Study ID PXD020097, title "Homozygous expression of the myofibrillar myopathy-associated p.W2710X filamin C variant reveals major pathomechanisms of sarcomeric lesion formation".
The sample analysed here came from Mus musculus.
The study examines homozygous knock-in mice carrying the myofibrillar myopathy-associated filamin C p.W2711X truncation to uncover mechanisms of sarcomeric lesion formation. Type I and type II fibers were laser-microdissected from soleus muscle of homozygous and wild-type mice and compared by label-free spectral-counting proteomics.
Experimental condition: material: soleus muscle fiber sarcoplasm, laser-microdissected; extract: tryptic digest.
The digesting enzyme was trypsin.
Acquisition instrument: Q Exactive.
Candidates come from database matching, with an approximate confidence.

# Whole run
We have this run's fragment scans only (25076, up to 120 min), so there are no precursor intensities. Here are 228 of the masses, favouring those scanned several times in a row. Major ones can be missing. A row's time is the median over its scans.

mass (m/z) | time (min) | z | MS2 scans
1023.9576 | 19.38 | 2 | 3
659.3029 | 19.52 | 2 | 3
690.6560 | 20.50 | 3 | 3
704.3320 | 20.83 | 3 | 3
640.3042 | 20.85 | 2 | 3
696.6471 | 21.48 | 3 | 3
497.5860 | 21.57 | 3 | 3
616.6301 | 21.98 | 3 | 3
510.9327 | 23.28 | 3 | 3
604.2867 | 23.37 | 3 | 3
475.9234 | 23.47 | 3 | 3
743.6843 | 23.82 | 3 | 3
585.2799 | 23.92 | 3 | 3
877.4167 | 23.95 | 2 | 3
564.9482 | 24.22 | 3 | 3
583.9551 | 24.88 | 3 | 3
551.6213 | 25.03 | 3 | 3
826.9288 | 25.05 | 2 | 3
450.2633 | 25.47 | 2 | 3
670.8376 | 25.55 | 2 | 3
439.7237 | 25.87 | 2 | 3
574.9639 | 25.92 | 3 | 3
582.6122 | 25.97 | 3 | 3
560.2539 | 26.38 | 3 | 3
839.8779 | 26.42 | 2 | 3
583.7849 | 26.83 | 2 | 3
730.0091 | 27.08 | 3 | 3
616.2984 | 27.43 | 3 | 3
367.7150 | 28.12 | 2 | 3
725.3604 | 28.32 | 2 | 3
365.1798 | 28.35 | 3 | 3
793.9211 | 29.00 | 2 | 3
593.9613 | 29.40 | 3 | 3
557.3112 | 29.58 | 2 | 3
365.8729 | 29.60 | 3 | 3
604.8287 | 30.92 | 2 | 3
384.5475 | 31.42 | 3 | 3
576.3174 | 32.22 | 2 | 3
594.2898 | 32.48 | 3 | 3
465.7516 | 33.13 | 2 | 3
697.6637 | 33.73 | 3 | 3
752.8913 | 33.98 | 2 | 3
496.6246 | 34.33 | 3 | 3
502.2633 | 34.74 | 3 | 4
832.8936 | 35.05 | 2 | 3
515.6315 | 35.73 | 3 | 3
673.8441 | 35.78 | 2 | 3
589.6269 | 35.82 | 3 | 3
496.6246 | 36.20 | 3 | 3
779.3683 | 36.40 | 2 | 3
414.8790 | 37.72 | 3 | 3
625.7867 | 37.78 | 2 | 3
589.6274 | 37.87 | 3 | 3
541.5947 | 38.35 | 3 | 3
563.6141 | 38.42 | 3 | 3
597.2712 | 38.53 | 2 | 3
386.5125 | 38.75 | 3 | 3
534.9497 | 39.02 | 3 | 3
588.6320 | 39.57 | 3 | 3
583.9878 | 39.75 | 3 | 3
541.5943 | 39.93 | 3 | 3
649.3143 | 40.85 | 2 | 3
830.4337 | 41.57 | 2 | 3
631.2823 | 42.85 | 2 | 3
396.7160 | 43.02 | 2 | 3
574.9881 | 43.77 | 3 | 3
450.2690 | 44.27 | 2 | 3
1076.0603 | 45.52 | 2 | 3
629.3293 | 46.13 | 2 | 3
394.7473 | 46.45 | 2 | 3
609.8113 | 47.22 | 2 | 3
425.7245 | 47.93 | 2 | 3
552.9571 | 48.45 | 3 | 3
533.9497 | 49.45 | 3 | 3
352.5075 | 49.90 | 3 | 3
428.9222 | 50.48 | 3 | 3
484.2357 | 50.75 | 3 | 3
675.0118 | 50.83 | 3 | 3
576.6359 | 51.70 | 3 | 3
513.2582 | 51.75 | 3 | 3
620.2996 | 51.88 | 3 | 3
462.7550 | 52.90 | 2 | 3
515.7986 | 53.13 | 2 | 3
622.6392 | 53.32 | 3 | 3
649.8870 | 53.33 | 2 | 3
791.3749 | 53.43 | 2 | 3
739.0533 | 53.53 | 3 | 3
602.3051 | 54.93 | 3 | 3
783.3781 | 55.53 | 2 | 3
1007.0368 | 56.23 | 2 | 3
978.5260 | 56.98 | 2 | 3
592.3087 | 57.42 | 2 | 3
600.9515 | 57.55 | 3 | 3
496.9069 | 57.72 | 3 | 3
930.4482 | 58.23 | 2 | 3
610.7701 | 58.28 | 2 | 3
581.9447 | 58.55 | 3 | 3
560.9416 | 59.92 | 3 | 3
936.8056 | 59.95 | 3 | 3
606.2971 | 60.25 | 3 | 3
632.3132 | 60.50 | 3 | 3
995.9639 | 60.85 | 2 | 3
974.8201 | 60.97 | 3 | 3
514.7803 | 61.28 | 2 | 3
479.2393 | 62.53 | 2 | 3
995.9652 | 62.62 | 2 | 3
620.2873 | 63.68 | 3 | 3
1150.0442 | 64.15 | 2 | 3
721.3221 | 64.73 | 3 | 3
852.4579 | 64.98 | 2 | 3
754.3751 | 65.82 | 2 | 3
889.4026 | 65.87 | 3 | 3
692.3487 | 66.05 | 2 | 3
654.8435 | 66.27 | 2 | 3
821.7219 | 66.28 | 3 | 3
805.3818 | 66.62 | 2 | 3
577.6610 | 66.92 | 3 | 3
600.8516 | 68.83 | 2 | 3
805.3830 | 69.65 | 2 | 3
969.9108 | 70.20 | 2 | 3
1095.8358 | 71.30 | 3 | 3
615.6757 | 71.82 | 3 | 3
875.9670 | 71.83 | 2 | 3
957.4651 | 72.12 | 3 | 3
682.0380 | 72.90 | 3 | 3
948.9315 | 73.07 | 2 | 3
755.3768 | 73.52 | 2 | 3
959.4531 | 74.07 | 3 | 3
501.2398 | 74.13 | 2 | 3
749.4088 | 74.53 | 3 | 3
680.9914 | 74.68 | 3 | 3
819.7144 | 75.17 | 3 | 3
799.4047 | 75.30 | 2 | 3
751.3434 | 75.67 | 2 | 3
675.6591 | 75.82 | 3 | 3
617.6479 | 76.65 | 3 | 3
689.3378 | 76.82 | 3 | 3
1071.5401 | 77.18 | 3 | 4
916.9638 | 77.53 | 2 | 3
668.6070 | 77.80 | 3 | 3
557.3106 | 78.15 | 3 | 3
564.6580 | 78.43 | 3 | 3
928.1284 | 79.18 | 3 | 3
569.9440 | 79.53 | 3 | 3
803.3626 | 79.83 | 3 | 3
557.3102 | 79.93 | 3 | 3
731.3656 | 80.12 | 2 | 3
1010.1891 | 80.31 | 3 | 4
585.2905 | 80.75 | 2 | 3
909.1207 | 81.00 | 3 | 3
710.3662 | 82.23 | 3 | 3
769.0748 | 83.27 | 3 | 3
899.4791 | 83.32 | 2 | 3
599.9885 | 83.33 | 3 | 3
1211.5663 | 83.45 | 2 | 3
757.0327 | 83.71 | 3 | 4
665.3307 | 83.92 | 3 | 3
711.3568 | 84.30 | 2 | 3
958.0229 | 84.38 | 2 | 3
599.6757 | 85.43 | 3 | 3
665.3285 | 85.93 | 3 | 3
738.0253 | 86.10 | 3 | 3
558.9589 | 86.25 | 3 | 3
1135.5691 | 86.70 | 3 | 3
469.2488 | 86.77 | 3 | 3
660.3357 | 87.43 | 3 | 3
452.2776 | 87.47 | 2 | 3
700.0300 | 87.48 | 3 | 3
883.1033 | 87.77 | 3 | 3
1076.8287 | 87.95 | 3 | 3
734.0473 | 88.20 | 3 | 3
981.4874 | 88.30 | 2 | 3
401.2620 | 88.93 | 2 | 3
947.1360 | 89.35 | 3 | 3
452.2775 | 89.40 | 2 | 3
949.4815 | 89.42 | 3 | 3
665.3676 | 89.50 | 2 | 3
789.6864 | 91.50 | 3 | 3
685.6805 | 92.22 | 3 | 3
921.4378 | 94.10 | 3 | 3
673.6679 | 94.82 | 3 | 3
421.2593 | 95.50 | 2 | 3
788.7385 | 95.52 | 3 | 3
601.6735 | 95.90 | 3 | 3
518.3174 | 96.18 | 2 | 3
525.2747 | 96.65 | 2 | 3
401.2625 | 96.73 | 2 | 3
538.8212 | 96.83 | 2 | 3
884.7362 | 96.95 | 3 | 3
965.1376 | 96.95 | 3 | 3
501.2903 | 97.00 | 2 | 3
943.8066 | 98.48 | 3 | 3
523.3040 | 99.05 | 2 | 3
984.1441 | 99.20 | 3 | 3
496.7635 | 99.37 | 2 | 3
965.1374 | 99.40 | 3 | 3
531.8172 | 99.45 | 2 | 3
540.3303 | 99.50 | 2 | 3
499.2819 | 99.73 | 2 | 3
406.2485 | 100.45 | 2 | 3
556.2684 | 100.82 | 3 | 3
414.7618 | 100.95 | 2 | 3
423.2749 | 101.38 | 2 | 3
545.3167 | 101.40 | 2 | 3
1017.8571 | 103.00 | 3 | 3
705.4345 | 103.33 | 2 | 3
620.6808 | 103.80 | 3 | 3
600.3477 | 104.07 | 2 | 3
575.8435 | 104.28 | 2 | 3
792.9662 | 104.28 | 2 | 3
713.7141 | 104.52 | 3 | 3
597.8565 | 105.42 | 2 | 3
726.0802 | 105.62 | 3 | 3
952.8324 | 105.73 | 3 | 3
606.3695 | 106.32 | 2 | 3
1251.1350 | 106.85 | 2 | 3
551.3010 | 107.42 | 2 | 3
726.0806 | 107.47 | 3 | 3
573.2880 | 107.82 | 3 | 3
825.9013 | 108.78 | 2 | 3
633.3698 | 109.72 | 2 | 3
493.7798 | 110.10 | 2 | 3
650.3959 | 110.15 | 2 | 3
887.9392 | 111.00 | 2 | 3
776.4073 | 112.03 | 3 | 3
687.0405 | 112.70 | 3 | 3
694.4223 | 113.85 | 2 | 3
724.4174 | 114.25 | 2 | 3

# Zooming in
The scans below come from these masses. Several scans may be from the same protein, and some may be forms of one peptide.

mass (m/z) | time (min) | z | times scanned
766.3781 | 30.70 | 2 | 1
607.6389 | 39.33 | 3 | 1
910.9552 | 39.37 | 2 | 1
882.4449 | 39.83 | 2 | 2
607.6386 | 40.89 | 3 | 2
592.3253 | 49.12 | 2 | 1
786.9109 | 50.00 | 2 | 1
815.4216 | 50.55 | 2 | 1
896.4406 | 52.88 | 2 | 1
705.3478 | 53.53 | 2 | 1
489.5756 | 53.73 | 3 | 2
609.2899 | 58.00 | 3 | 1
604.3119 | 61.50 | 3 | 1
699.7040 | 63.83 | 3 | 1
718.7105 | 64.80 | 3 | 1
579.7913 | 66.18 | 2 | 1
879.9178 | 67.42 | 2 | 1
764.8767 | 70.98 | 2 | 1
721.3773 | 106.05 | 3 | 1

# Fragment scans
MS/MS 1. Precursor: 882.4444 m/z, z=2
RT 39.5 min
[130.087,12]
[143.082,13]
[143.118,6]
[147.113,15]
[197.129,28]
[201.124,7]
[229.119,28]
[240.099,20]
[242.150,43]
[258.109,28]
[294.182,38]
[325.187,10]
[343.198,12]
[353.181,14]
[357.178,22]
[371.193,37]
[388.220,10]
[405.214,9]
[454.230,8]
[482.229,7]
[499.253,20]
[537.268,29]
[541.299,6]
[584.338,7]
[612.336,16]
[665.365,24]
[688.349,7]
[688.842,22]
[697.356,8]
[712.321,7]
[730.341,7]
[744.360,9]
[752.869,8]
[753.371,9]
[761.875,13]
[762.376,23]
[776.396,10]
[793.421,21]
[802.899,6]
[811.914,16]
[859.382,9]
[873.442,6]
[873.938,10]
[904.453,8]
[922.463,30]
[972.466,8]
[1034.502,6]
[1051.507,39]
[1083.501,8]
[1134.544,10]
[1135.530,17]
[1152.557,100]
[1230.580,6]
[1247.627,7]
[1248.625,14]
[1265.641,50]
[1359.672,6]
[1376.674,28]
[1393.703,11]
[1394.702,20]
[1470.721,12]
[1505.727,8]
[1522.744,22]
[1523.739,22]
Labelled peaks:
- y_1-NH3, 130.09
- b_2, 143.08
- y_1, 147.11
- internal VE-CO, 201.12
- internal VE, 229.12
- internal EQ-H2O, 240.10
- b_3, 242.15
- internal EQ, 258.11
- y_2, 294.18
- a_4, 343.20
- b_4-H2O, 353.18
- internal VEQ, 357.18
- b_4, 371.19
- y_3-H2O, 405.21
- b_5-NH3, 482.23
- b_5, 499.25
- y_4, 537.27
- a_6, 584.34
- b_6, 612.34
- y_5, 665.37
- y_11-H2O++, 688.35
- y_11-NH3++, 688.84
- y_11++, 697.36
- y_12-H2O++, 752.87
- y_12-H2O++ isotope, 753.37
- y_12++, 761.88
- y_12++ isotope, 762.38
- y_6-NH3, 776.40
- y_6, 793.42
- y_13-NH3++, 802.90
- precursor-H2O++, 873.44
- precursor-NH3++, 873.94
- y_7-H2O, 904.45
- y_7, 922.46
- y_8, 1051.51
- y_9-H2O, 1134.54
- y_9-NH3, 1135.53
- y_9, 1152.56
- y_10-H2O, 1247.63
- y_10-NH3, 1248.63
- y_10, 1265.64
- y_11-NH3, 1376.67
- y_11, 1393.70
- b_13, 1470.72
- y_12-NH3, 1505.73
- y_12, 1522.74
- y_12 isotope, 1523.74
Rank 1: AAVEQLTEEQKNEFK, 99%
From: Troponin C, slow skeletal and cardiac muscles (Tnnc1, P19123)

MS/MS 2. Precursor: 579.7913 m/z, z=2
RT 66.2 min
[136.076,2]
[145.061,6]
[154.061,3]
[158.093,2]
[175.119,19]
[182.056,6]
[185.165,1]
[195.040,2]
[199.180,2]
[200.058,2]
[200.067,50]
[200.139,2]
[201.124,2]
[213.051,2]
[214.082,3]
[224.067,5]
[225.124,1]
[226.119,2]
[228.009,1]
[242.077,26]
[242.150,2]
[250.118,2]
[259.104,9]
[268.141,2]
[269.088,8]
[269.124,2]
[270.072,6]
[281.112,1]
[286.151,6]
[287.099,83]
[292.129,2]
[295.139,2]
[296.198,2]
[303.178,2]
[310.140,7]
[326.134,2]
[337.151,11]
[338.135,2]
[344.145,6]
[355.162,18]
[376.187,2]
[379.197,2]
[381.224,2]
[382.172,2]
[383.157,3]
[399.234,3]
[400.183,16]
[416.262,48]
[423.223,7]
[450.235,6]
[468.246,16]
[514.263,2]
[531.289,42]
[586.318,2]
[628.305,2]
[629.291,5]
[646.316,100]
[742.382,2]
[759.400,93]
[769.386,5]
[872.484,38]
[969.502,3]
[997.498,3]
Labelled peaks:
- a_1, 145.06
- y_1-NH3, 158.09
- y_1, 175.12
- internal LQ, 242.15
- a_2, 259.10
- b_2-H2O, 269.09
- b_2-NH3, 270.07
- y_2-NH3, 286.15
- b_2, 287.10
- y_2, 303.18
- internal IDD, 344.15
- b_3-H2O, 382.17
- b_3-NH3, 383.16
- y_3-NH3, 399.23
- b_3, 400.18
- y_3, 416.26
- y_4-NH3, 514.26
- y_4, 531.29
- y_5-NH3, 629.29
- y_5, 646.32
- y_6, 759.40
- y_7, 872.48
- y_8-NH3, 969.50
Rank 1: (cam)-DNLIDDLQR, 60% or D(cam)NLIDDLQR, 15%
Too few site-determining ions to place the modification firmly.
From: Desmin (Des, P31001), if the peptide is right

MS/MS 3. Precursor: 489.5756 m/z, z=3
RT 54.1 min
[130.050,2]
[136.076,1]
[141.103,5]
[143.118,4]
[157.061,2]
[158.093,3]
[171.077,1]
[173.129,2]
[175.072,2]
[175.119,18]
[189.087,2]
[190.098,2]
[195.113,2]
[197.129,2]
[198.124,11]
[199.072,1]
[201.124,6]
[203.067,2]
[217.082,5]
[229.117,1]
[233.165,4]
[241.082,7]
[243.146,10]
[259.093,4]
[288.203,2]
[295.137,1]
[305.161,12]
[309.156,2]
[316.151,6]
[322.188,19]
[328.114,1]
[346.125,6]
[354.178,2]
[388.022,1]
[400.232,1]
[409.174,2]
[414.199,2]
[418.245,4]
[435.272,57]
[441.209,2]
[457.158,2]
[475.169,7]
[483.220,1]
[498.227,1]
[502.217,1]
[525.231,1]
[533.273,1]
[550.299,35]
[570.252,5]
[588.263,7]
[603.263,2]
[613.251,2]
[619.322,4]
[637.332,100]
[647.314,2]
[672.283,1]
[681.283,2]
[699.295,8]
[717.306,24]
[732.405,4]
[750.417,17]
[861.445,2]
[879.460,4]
Labelled peaks:
- y_1-NH3, 158.09
- internal LS-CO, 173.13
- internal SD-CO, 175.07
- y_1, 175.12
- internal SE-CO, 189.09
- internal SE-H2O, 199.07
- internal LS, 201.12
- internal SD, 203.07
- internal SE, 217.08
- internal DL, 229.12
- internal EE-H2O, 241.08
- b_2, 243.15
- internal EE, 259.09
- y_2-NH3, 305.16
- internal LSD, 316.15
- y_2, 322.19
- internal SEE-H2O, 328.11
- internal SEE, 346.13
- y_3-NH3, 418.25
- y_3, 435.27
- b_4-H2O, 441.21
- internal SEEE, 475.17
- y_4-NH3, 533.27
- y_4, 550.30
- b_5-H2O, 570.25
- b_5, 588.26
- y_5-H2O, 619.32
- y_5, 637.33
- b_6-H2O, 699.30
- b_6, 717.31
- y_6-H2O, 732.41
- y_6, 750.42
- y_7-H2O, 861.45
- y_7, 879.46
Rank 1: (cam)-GKSEEELSDLFR, 75%
From: Troponin C, slow skeletal and cardiac muscles (Tnnc1, P19123), if the peptide is right

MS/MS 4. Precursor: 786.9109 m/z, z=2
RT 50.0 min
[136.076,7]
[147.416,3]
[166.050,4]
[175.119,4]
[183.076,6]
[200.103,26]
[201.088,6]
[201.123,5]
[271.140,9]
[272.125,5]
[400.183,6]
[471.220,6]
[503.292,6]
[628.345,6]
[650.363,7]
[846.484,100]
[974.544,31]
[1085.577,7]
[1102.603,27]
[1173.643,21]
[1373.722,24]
Labelled peaks:
- y_1, 175.12
- b_2-NH3, 183.08
- b_2, 200.10
- internal AE, 201.09
- b_3, 271.14
- internal AEA, 272.13
- b_4, 400.18
- b_5, 471.22
- y_4, 503.29
- y_5, 650.36
- y_7, 846.48
- y_8, 974.54
- y_9-NH3, 1085.58
- y_9, 1102.60
- y_10, 1173.64
- y_12, 1373.72
Rank 1: AQAEAQQPVFNTLR, 99%
From: Plectin (Plec, Q9QXS1)

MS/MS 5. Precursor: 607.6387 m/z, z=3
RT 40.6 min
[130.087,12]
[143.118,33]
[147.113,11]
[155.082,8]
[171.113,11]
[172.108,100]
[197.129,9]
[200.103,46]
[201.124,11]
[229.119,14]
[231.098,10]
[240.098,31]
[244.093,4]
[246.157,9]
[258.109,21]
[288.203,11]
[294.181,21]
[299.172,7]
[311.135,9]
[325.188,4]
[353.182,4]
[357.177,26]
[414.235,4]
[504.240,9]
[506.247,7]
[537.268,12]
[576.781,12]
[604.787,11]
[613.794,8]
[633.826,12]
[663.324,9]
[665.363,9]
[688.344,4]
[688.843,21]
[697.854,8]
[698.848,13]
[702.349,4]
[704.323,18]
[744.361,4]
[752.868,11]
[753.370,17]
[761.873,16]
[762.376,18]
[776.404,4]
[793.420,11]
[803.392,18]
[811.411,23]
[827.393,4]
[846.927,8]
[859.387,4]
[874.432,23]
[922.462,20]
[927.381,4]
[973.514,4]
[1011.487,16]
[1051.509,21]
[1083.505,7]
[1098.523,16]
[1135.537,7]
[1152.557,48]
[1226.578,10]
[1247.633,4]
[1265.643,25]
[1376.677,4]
Relative to scan 1, the neutral mass is about 57.02 Da heavier. Recurring here: scan 1's y_4, y_5, y_6, y_7, y_8, y_9, y_10 and y_12++. Shifted by that mass: that scan's b_2 to 200.10, b_3 to 299.17.
Labelled peaks:
- y_1-NH3, 130.09
- internal AV-CO, 143.12
- y_1, 147.11
- internal AV, 171.11
- a_2, 172.11
- b_2, 200.10
- internal VE-CO, 201.12
- internal VE, 229.12
- internal TE, 231.10
- internal EQ-H2O, 240.10
- internal NE, 244.09
- internal EQ, 258.11
- y_2, 294.18
- b_3, 299.17
- internal VEQ, 357.18
- y_4, 537.27
- y_9++, 576.78
- b_11-H2O++, 633.83
- y_5, 665.36
- y_11-H2O++, 688.34
- y_11-NH3++, 688.84
- y_12-H2O++, 752.87
- y_12-H2O++ isotope, 753.37
- y_12++, 761.87
- y_12++ isotope, 762.38
- y_6, 793.42
- y_13++, 811.41
- y_14++, 846.93
- y_7, 922.46
- y_8, 1051.51
- y_9-NH3, 1135.54
- y_9, 1152.56
- y_10-H2O, 1247.63
- y_10, 1265.64
- y_11-NH3, 1376.68
Rank 1: (cam)-AAVEQLTEEQKNEFK, 85%
From: Troponin C, slow skeletal and cardiac muscles (Tnnc1, P19123)

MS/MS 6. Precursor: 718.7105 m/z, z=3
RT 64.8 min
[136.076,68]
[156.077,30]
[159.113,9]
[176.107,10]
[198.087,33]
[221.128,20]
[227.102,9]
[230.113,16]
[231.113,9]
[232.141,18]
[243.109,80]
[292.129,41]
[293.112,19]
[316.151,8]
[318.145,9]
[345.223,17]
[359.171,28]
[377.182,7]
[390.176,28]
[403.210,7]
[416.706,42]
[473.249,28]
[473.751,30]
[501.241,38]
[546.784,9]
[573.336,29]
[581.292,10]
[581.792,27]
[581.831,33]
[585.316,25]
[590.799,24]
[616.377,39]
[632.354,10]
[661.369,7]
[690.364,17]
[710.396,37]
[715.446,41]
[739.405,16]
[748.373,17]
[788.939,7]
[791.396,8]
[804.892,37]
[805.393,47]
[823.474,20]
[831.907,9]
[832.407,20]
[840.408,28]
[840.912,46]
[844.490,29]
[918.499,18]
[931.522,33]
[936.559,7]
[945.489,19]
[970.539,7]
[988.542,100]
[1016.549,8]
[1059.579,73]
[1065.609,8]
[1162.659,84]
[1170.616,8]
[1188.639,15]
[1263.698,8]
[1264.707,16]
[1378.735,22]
Labelled peaks:
- b_2, 243.11
- internal VDT, 316.15
- b_3, 390.18
- y_5, 573.34
- y_10++, 581.83
- y_11++, 632.35
- internal PEIIHA, 661.37
- y_6, 710.40
- y_13++, 739.41
- y_14++, 788.94
- b_14++, 791.40
- y_7, 823.47
- y_8, 936.56
- y_9, 1065.61
- y_10, 1162.66
- y_11, 1263.70
- y_12, 1378.74
Rank 1: (cam)-ANFTSVVDTPEIIHAQQVK, 70%
From: Nebulin (Neb, A0A571BF58), if the peptide is right

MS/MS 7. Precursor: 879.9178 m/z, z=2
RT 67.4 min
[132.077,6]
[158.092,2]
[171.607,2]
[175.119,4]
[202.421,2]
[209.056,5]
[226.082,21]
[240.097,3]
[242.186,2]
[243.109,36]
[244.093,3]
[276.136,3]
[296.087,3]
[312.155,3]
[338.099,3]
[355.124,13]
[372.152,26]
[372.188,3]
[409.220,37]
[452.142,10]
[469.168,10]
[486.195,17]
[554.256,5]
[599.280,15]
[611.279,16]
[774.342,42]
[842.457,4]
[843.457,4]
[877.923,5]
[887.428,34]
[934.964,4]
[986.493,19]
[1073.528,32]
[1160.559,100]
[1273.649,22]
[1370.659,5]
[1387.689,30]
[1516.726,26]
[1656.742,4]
Labelled peaks:
- y_1-NH3, 158.09
- y_1, 175.12
- b_2-NH3, 226.08
- b_2, 243.11
- internal EN, 244.09
- b_3-NH3, 355.12
- b_3, 372.15
- y_3, 409.22
- b_4-NH3, 469.17
- b_4, 486.20
- b_5, 599.28
- y_5, 611.28
- y_6, 774.34
- y_7, 887.43
- y_8, 986.49
- y_9, 1073.53
- y_10, 1160.56
- y_11, 1273.65
- y_12-NH3, 1370.66
- y_12, 1387.69
- y_13, 1516.73
Rank 1: NQENISSVLYSDSFR, 99%
From: Nebulin (Neb, A0A571BF58)

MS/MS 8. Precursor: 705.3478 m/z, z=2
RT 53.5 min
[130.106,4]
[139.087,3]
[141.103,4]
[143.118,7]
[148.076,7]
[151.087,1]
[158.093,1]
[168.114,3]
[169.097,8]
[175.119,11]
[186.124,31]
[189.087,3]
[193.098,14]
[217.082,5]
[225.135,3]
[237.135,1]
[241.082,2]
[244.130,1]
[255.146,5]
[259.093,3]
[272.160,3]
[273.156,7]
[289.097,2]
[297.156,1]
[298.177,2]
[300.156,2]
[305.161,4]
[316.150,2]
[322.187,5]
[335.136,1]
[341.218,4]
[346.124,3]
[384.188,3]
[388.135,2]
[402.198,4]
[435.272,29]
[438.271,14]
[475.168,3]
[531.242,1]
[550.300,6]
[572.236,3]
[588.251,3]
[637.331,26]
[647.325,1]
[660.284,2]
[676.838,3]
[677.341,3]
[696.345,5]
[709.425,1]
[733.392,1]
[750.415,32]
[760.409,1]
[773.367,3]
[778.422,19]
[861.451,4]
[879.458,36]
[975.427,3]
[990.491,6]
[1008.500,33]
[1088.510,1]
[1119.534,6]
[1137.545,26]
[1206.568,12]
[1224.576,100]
Labelled peaks:
- y_1-NH3, 158.09
- b_2-H2O, 168.11
- b_2-NH3, 169.10
- y_1, 175.12
- b_2, 186.12
- internal SE-CO, 189.09
- internal SE, 217.08
- internal EE-H2O, 241.08
- b_3-H2O, 255.15
- internal EE, 259.09
- b_3, 273.16
- y_2-NH3, 305.16
- internal LSD, 316.15
- y_2, 322.19
- internal SEE, 346.12
- b_4-H2O, 384.19
- internal EEE, 388.14
- b_4, 402.20
- y_3, 435.27
- internal SEEE, 475.17
- b_5, 531.24
- y_4, 550.30
- y_5, 637.33
- b_6, 660.28
- y_11++, 676.84
- y_11++ isotope, 677.34
- precursor-H2O++, 696.35
- y_6-NH3, 733.39
- y_6, 750.42
- b_7, 773.37
- y_7-H2O, 861.45
- y_7, 879.46
- b_9, 975.43
- y_8-H2O, 990.49
- y_8, 1008.50
- b_10, 1088.51
- y_9-H2O, 1119.53
- y_9, 1137.55
- y_10-H2O, 1206.57
- y_10, 1224.58
Rank 1: GKSEEELSDLFR, 99%
From: Troponin C, slow skeletal and cardiac muscles (Tnnc1, P19123)

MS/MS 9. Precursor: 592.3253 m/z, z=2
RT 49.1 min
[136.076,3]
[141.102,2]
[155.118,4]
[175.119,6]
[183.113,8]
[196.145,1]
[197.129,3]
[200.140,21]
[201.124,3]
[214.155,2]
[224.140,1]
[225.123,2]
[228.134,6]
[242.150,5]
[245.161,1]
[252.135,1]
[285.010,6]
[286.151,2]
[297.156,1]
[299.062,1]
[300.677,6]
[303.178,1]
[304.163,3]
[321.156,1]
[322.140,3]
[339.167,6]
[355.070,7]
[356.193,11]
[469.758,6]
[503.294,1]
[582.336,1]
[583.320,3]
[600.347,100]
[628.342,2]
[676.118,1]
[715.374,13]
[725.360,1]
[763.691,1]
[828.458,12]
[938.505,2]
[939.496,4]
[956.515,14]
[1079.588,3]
Labelled peaks:
- y_1, 175.12
- a_2, 214.16
- b_2-H2O, 224.14
- b_2-NH3, 225.12
- b_2, 242.15
- b_3-NH3, 339.17
- b_3, 356.19
- b_5, 583.32
- y_6, 715.37
- y_7, 828.46
Rank 1: LQNLNTPDLR, 85%
From: Oncostatin-M (Osm, P53347)

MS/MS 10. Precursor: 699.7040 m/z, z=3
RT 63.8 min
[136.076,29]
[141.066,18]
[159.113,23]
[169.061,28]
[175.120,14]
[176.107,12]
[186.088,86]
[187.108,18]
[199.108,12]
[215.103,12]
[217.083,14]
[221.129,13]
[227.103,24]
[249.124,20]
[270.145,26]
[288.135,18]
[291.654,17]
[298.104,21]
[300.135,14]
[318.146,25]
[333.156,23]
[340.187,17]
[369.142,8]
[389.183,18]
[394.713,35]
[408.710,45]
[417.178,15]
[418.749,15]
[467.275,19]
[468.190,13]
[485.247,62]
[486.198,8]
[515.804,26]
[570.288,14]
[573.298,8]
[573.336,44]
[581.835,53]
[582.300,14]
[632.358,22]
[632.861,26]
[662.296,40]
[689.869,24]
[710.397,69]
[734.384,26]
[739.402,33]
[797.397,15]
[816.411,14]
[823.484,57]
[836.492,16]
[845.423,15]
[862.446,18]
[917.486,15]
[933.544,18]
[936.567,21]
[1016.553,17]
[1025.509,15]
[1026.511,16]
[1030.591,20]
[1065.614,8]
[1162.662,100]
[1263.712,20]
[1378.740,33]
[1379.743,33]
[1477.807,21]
Labelled peaks:
- internal SV-CO, 159.11
- b_2-NH3, 169.06
- b_2, 186.09
- internal SV, 187.11
- internal TP, 199.11
- internal VD, 215.10
- internal DT, 217.08
- internal FT-CO, 221.13
- internal PE, 227.10
- internal FT, 249.12
- b_3, 333.16
- internal PEI, 340.19
- b_4-NH3, 417.18
- y_5, 573.34
- y_10++, 581.84
- y_11++, 632.36
- y_11++ isotope, 632.86
- y_12++, 689.87
- y_6, 710.40
- y_13++, 739.40
- y_7, 823.48
- b_16++, 862.45
- y_8, 936.57
- y_9, 1065.61
- y_10, 1162.66
- y_11, 1263.71
- y_12, 1378.74
- y_12 isotope, 1379.74
- y_13, 1477.81
Rank 1: ANFTSVVDTPEIIHAQQVK, 99%
From: Nebulin (Neb, A0A571BF58)

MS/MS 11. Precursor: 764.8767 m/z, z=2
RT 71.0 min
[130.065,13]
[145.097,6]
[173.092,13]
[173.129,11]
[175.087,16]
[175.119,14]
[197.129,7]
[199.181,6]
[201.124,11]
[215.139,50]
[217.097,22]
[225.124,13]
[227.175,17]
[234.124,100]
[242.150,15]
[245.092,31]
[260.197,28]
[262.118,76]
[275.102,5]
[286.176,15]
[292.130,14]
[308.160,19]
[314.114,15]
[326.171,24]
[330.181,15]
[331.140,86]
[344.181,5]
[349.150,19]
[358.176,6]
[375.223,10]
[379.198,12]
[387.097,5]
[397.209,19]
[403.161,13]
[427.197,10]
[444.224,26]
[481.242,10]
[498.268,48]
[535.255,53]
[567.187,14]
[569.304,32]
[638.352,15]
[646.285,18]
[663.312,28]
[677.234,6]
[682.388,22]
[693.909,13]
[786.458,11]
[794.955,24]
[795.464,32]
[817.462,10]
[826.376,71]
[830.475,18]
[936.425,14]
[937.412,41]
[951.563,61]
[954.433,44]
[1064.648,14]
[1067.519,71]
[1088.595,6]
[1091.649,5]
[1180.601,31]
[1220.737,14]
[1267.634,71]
Labelled peaks:
- internal SL-CO, 173.13
- internal LL-CO, 199.18
- internal SL, 201.12
- internal LL, 227.18
- a_2, 234.12
- internal LQ, 242.15
- b_2-NH3, 245.09
- y_2, 260.20
- b_2, 262.12
- internal QY, 292.13
- b_3-H2O, 331.14
- b_3, 349.15
- y_3, 375.22
- b_4-H2O, 444.22
- y_4, 535.26
- internal YQC(cam)D, 567.19
- y_5-NH3, 646.29
- y_5, 663.31
- y_6, 826.38
- y_7-H2O, 936.43
- y_7-NH3, 937.41
- y_7, 954.43
- y_8, 1067.52
- y_9, 1180.60
- y_10, 1267.63
Rank 1: NFSLLQYQC(cam)DLK, 99%
From: Nebulin (Neb, A0A571BF58)

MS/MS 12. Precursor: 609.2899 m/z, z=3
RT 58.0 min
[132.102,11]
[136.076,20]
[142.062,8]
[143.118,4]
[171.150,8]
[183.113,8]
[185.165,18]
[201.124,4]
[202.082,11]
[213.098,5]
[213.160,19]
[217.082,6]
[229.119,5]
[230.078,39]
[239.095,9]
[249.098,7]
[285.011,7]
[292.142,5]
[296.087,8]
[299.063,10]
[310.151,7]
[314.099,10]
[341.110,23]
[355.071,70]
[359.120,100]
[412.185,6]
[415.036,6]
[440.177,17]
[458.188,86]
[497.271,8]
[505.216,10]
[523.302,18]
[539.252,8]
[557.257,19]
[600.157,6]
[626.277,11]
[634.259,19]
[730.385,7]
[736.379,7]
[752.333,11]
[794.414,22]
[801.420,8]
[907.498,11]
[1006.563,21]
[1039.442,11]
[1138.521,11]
Labelled peaks:
- y_1, 132.10
- internal EV-CO, 201.12
- a_2, 202.08
- y_2-H2O, 213.16
- internal SE, 217.08
- internal EV, 229.12
- b_2, 230.08
- b_3-H2O, 341.11
- b_3, 359.12
- b_4-H2O, 440.18
- b_4, 458.19
- y_4, 497.27
- b_5-H2O, 539.25
- b_5, 557.26
- b_6-H2O, 626.28
Rank 1: (cam)-DGEVVSEATQQQHEVL, 35%
From: Desmin (Des, P31001), if the peptide is right

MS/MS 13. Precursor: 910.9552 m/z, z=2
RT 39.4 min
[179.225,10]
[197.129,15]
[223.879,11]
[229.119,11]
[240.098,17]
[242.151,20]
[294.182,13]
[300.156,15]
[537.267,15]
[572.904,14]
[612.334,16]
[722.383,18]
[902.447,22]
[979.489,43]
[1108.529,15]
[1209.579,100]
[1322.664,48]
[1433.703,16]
Compared with scan 1, this peptide measures about 57.02 Da heavier. Recurring here: scan 1's b_3, b_6, y_2 and y_4. Shifted by that mass: scan 1's y_5 to 722.38, y_7 to 979.49, y_8 to 1108.53, y_9 to 1209.58, y_10 to 1322.66.
Labelled peaks:
- internal VE, 229.12
- b_3, 242.15
- y_2, 294.18
- internal AVE, 300.16
- y_4, 537.27
- b_6, 612.33
- y_5, 722.38
- precursor-NH3++, 902.45
- y_7, 979.49
- y_8, 1108.53
- y_9, 1209.58
- y_10, 1322.66
- y_11-NH3, 1433.70
Rank 1: AAVEQLTEEQK(cam)NEFK, 65% or AAVEQLTEE(cam)QKNEFK, 5%
Too few site-determining ions to place the modification firmly.
From: Troponin C, slow skeletal and cardiac muscles (Tnnc1, P19123), if the peptide is right

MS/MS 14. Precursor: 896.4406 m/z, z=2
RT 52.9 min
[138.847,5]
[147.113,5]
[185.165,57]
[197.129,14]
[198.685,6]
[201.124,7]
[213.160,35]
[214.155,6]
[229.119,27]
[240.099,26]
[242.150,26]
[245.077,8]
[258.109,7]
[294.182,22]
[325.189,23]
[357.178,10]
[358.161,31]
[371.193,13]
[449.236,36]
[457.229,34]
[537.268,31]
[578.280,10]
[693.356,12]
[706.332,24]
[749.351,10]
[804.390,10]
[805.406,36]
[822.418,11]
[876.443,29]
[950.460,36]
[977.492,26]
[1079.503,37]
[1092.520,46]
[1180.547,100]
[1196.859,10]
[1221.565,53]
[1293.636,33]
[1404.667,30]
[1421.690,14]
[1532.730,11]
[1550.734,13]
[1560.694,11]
Compared with scan 1, this peptide measures about 27.99 Da heavier. Shared peaks include scan 1's b_3, b_4, y_1, y_2 and y_4. Moved by the same mass: scan 1's y_5 to 693.36, y_7 to 950.46, y_8 to 1079.50, y_9 to 1180.55, y_10 to 1293.64.
Labelled peaks:
- y_1, 147.11
- internal VE-CO, 201.12
- a_3, 214.16
- internal VE, 229.12
- internal EQ-H2O, 240.10
- b_3, 242.15
- internal EQ, 258.11
- y_2, 294.18
- internal VEQ, 357.18
- b_4, 371.19
- y_4, 537.27
- y_5, 693.36
- y_6-NH3, 804.39
- y_7, 950.46
- y_8, 1079.50
- y_9, 1180.55
- y_10, 1293.64
- y_11-NH3, 1404.67
- y_11, 1421.69
- y_12-H2O, 1532.73
- y_12, 1550.73
Rank 1: AAVEQLTEEQK(fo)NEFK, 90%
From: Troponin C, slow skeletal and cardiac muscles (Tnnc1, P19123)

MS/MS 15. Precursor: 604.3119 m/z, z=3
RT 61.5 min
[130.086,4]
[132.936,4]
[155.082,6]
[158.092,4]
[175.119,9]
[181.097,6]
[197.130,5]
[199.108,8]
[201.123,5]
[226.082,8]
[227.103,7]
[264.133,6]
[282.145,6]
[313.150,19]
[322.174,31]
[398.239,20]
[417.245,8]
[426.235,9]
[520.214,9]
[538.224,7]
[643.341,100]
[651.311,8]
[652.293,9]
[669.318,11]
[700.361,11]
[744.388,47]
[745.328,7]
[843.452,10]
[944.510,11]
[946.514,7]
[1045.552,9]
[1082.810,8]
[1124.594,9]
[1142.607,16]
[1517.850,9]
Labelled peaks:
- internal PG, 155.08
- y_1-NH3, 158.09
- y_1, 175.12
- internal PT-H2O, 181.10
- internal PT, 199.11
- internal TV, 201.12
- b_2-H2O, 226.08
- internal PE, 227.10
- a_3, 313.15
- y_5++, 322.17
- y_3, 417.25
- internal PGTGI, 426.24
- b_6-H2O, 538.22
- y_5, 643.34
- b_7-H2O, 651.31
- b_7-NH3, 652.29
- b_7, 669.32
- y_6, 744.39
- y_7, 843.45
- y_8, 944.51
- y_9, 1045.55
- y_10-H2O, 1124.59
- y_10, 1142.61
Rank 1: ENPGTGIPTTVTPEIER, 99%
From: Nebulin (Neb, A0A571BF58)

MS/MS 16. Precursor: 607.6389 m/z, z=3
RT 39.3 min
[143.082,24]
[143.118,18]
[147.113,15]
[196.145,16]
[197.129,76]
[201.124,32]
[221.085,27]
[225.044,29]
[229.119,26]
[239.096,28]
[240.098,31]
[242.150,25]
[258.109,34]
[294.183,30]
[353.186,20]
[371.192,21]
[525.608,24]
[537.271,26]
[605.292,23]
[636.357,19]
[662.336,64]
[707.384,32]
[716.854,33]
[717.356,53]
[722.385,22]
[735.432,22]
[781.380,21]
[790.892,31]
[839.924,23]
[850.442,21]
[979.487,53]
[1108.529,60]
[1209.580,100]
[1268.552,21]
The same precursor as scan 5. A modification may sit on another residue here, which would move the fragments between the two sites. Shared peaks include scan 5's y_1, y_2 and y_4.
Labelled peaks:
- b_2, 143.08
- y_1, 147.11
- internal VE-CO, 201.12
- internal VE, 229.12
- internal EQ-H2O, 240.10
- b_3, 242.15
- internal EQ, 258.11
- y_2, 294.18
- b_4-H2O, 353.19
- b_4, 371.19
- y_4, 537.27
- y_9++, 605.29
- y_11-H2O++, 716.85
- y_11-NH3++, 717.36
- y_5, 722.39
- y_12-H2O++, 781.38
- y_13++, 839.92
- y_6, 850.44
- y_7, 979.49
- y_8, 1108.53
- y_9, 1209.58
Rank 1: AAVEQLTEEQK(cam)NEFK, 70%
From: Troponin C, slow skeletal and cardiac muscles (Tnnc1, P19123), if the peptide is right

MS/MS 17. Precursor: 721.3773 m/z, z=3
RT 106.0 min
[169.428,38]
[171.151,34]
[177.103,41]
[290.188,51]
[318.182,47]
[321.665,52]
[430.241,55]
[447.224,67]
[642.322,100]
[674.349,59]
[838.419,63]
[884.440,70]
Labelled peaks:
- a_1, 177.10
- a_2, 290.19
- b_2, 318.18
- y_6++, 321.67
- y_4, 430.24
- b_3, 447.22
- y_6, 642.32
- b_5, 674.35
- y_8, 884.44
Rank 1: (cam)-FLEVQYLTGGLIEPDTPGR, 40%
From: Plectin (Plec, Q9QXS1), if the peptide is right

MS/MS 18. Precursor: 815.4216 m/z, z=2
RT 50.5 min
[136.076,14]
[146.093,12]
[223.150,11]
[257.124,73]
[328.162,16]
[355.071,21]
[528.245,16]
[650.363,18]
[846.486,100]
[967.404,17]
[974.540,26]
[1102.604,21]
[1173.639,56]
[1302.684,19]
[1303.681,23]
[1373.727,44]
Compared with scan 4, the neutral mass is about 57.02 Da heavier. Recurring here: scan 4's y_5, y_7, y_8, y_9, y_10 and y_12. Moved by the same mass: that scan's b_2 to 257.12, b_3 to 328.16, b_5 to 528.25.
Labelled peaks:
- b_2, 257.12
- b_3, 328.16
- b_5, 528.25
- y_5, 650.36
- y_7, 846.49
- y_8, 974.54
- y_9, 1102.60
- y_10, 1173.64
- y_11, 1302.68
- y_11 isotope, 1303.68
- y_12, 1373.73
Rank 1: (cam)-AQAEAQQPVFNTLR, 70%
From: Plectin (Plec, Q9QXS1), if the peptide is right

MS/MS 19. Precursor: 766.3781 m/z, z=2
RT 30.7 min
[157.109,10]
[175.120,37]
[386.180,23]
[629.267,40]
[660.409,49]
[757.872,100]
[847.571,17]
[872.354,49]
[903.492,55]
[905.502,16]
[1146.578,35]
Labelled peaks:
- y_1-H2O, 157.11
- y_1, 175.12
- b_3, 386.18
- b_5, 629.27
- y_6, 660.41
- precursor-NH3++, 757.87
- b_7, 872.35
- y_8, 903.49
- y_10, 1146.58
Rank 1: RNDQDQDTITGLR, 90%
From: Nebulin (Neb, A0A571BF58)

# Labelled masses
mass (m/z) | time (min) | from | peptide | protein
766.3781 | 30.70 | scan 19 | RNDQDQDTITGLR | Neb
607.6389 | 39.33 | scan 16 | AAVEQLTEEQK(cam)NEFK (uncertain) | Tnnc1, if the peptide is right
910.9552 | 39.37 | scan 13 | AAVEQLTEEQK(cam)NEFK (uncertain) | Tnnc1, if the peptide is right
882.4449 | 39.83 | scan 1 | AAVEQLTEEQKNEFK | Tnnc1
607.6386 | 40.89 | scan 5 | (cam)-AAVEQLTEEQKNEFK | Tnnc1
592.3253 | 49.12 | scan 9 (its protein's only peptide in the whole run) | LQNLNTPDLR | Osm (rests on one peptide)
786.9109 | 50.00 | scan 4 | AQAEAQQPVFNTLR | Plec
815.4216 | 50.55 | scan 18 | (cam)-AQAEAQQPVFNTLR (uncertain) | Plec, if the peptide is right
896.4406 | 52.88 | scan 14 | AAVEQLTEEQK(fo)NEFK | Tnnc1
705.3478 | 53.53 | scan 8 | GKSEEELSDLFR | Tnnc1
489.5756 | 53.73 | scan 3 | (cam)-GKSEEELSDLFR (uncertain) | Tnnc1, if the peptide is right
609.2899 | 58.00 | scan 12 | (cam)-DGEVVSEATQQQHEVL (only a guess) | Des, if the peptide is right
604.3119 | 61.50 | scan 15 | ENPGTGIPTTVTPEIER | Neb
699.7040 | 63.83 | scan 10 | ANFTSVVDTPEIIHAQQVK | Neb
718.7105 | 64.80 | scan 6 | (cam)-ANFTSVVDTPEIIHAQQVK (uncertain) | Neb, if the peptide is right
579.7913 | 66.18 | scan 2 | (cam)-DNLIDDLQR (uncertain) | Des, if the peptide is right
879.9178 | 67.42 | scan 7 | NQENISSVLYSDSFR | Neb
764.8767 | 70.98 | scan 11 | NFSLLQYQC(cam)DLK | Neb
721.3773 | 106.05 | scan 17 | (cam)-FLEVQYLTGGLIEPDTPGR (only a guess) | Plec, if the peptide is right

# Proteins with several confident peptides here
- Scans 1, 5, 8 and 14: 2 peptides of Troponin C, slow skeletal and cardiac muscles (Tnnc1, P19123). These scans cover residues 7-21 and 91-102 of its 161 residues. Scans 3, 13 and 16 may belong here too.
- Scans 7, 10, 11, 15 and 19: 5 peptides of Nebulin (Neb, A0A571BF58). These scans cover residues 6817-6835, 6872-6883, 6977-6993, 7245-7259 and 7339-7351 of its 7523 residues. Scan 6 may belong here too.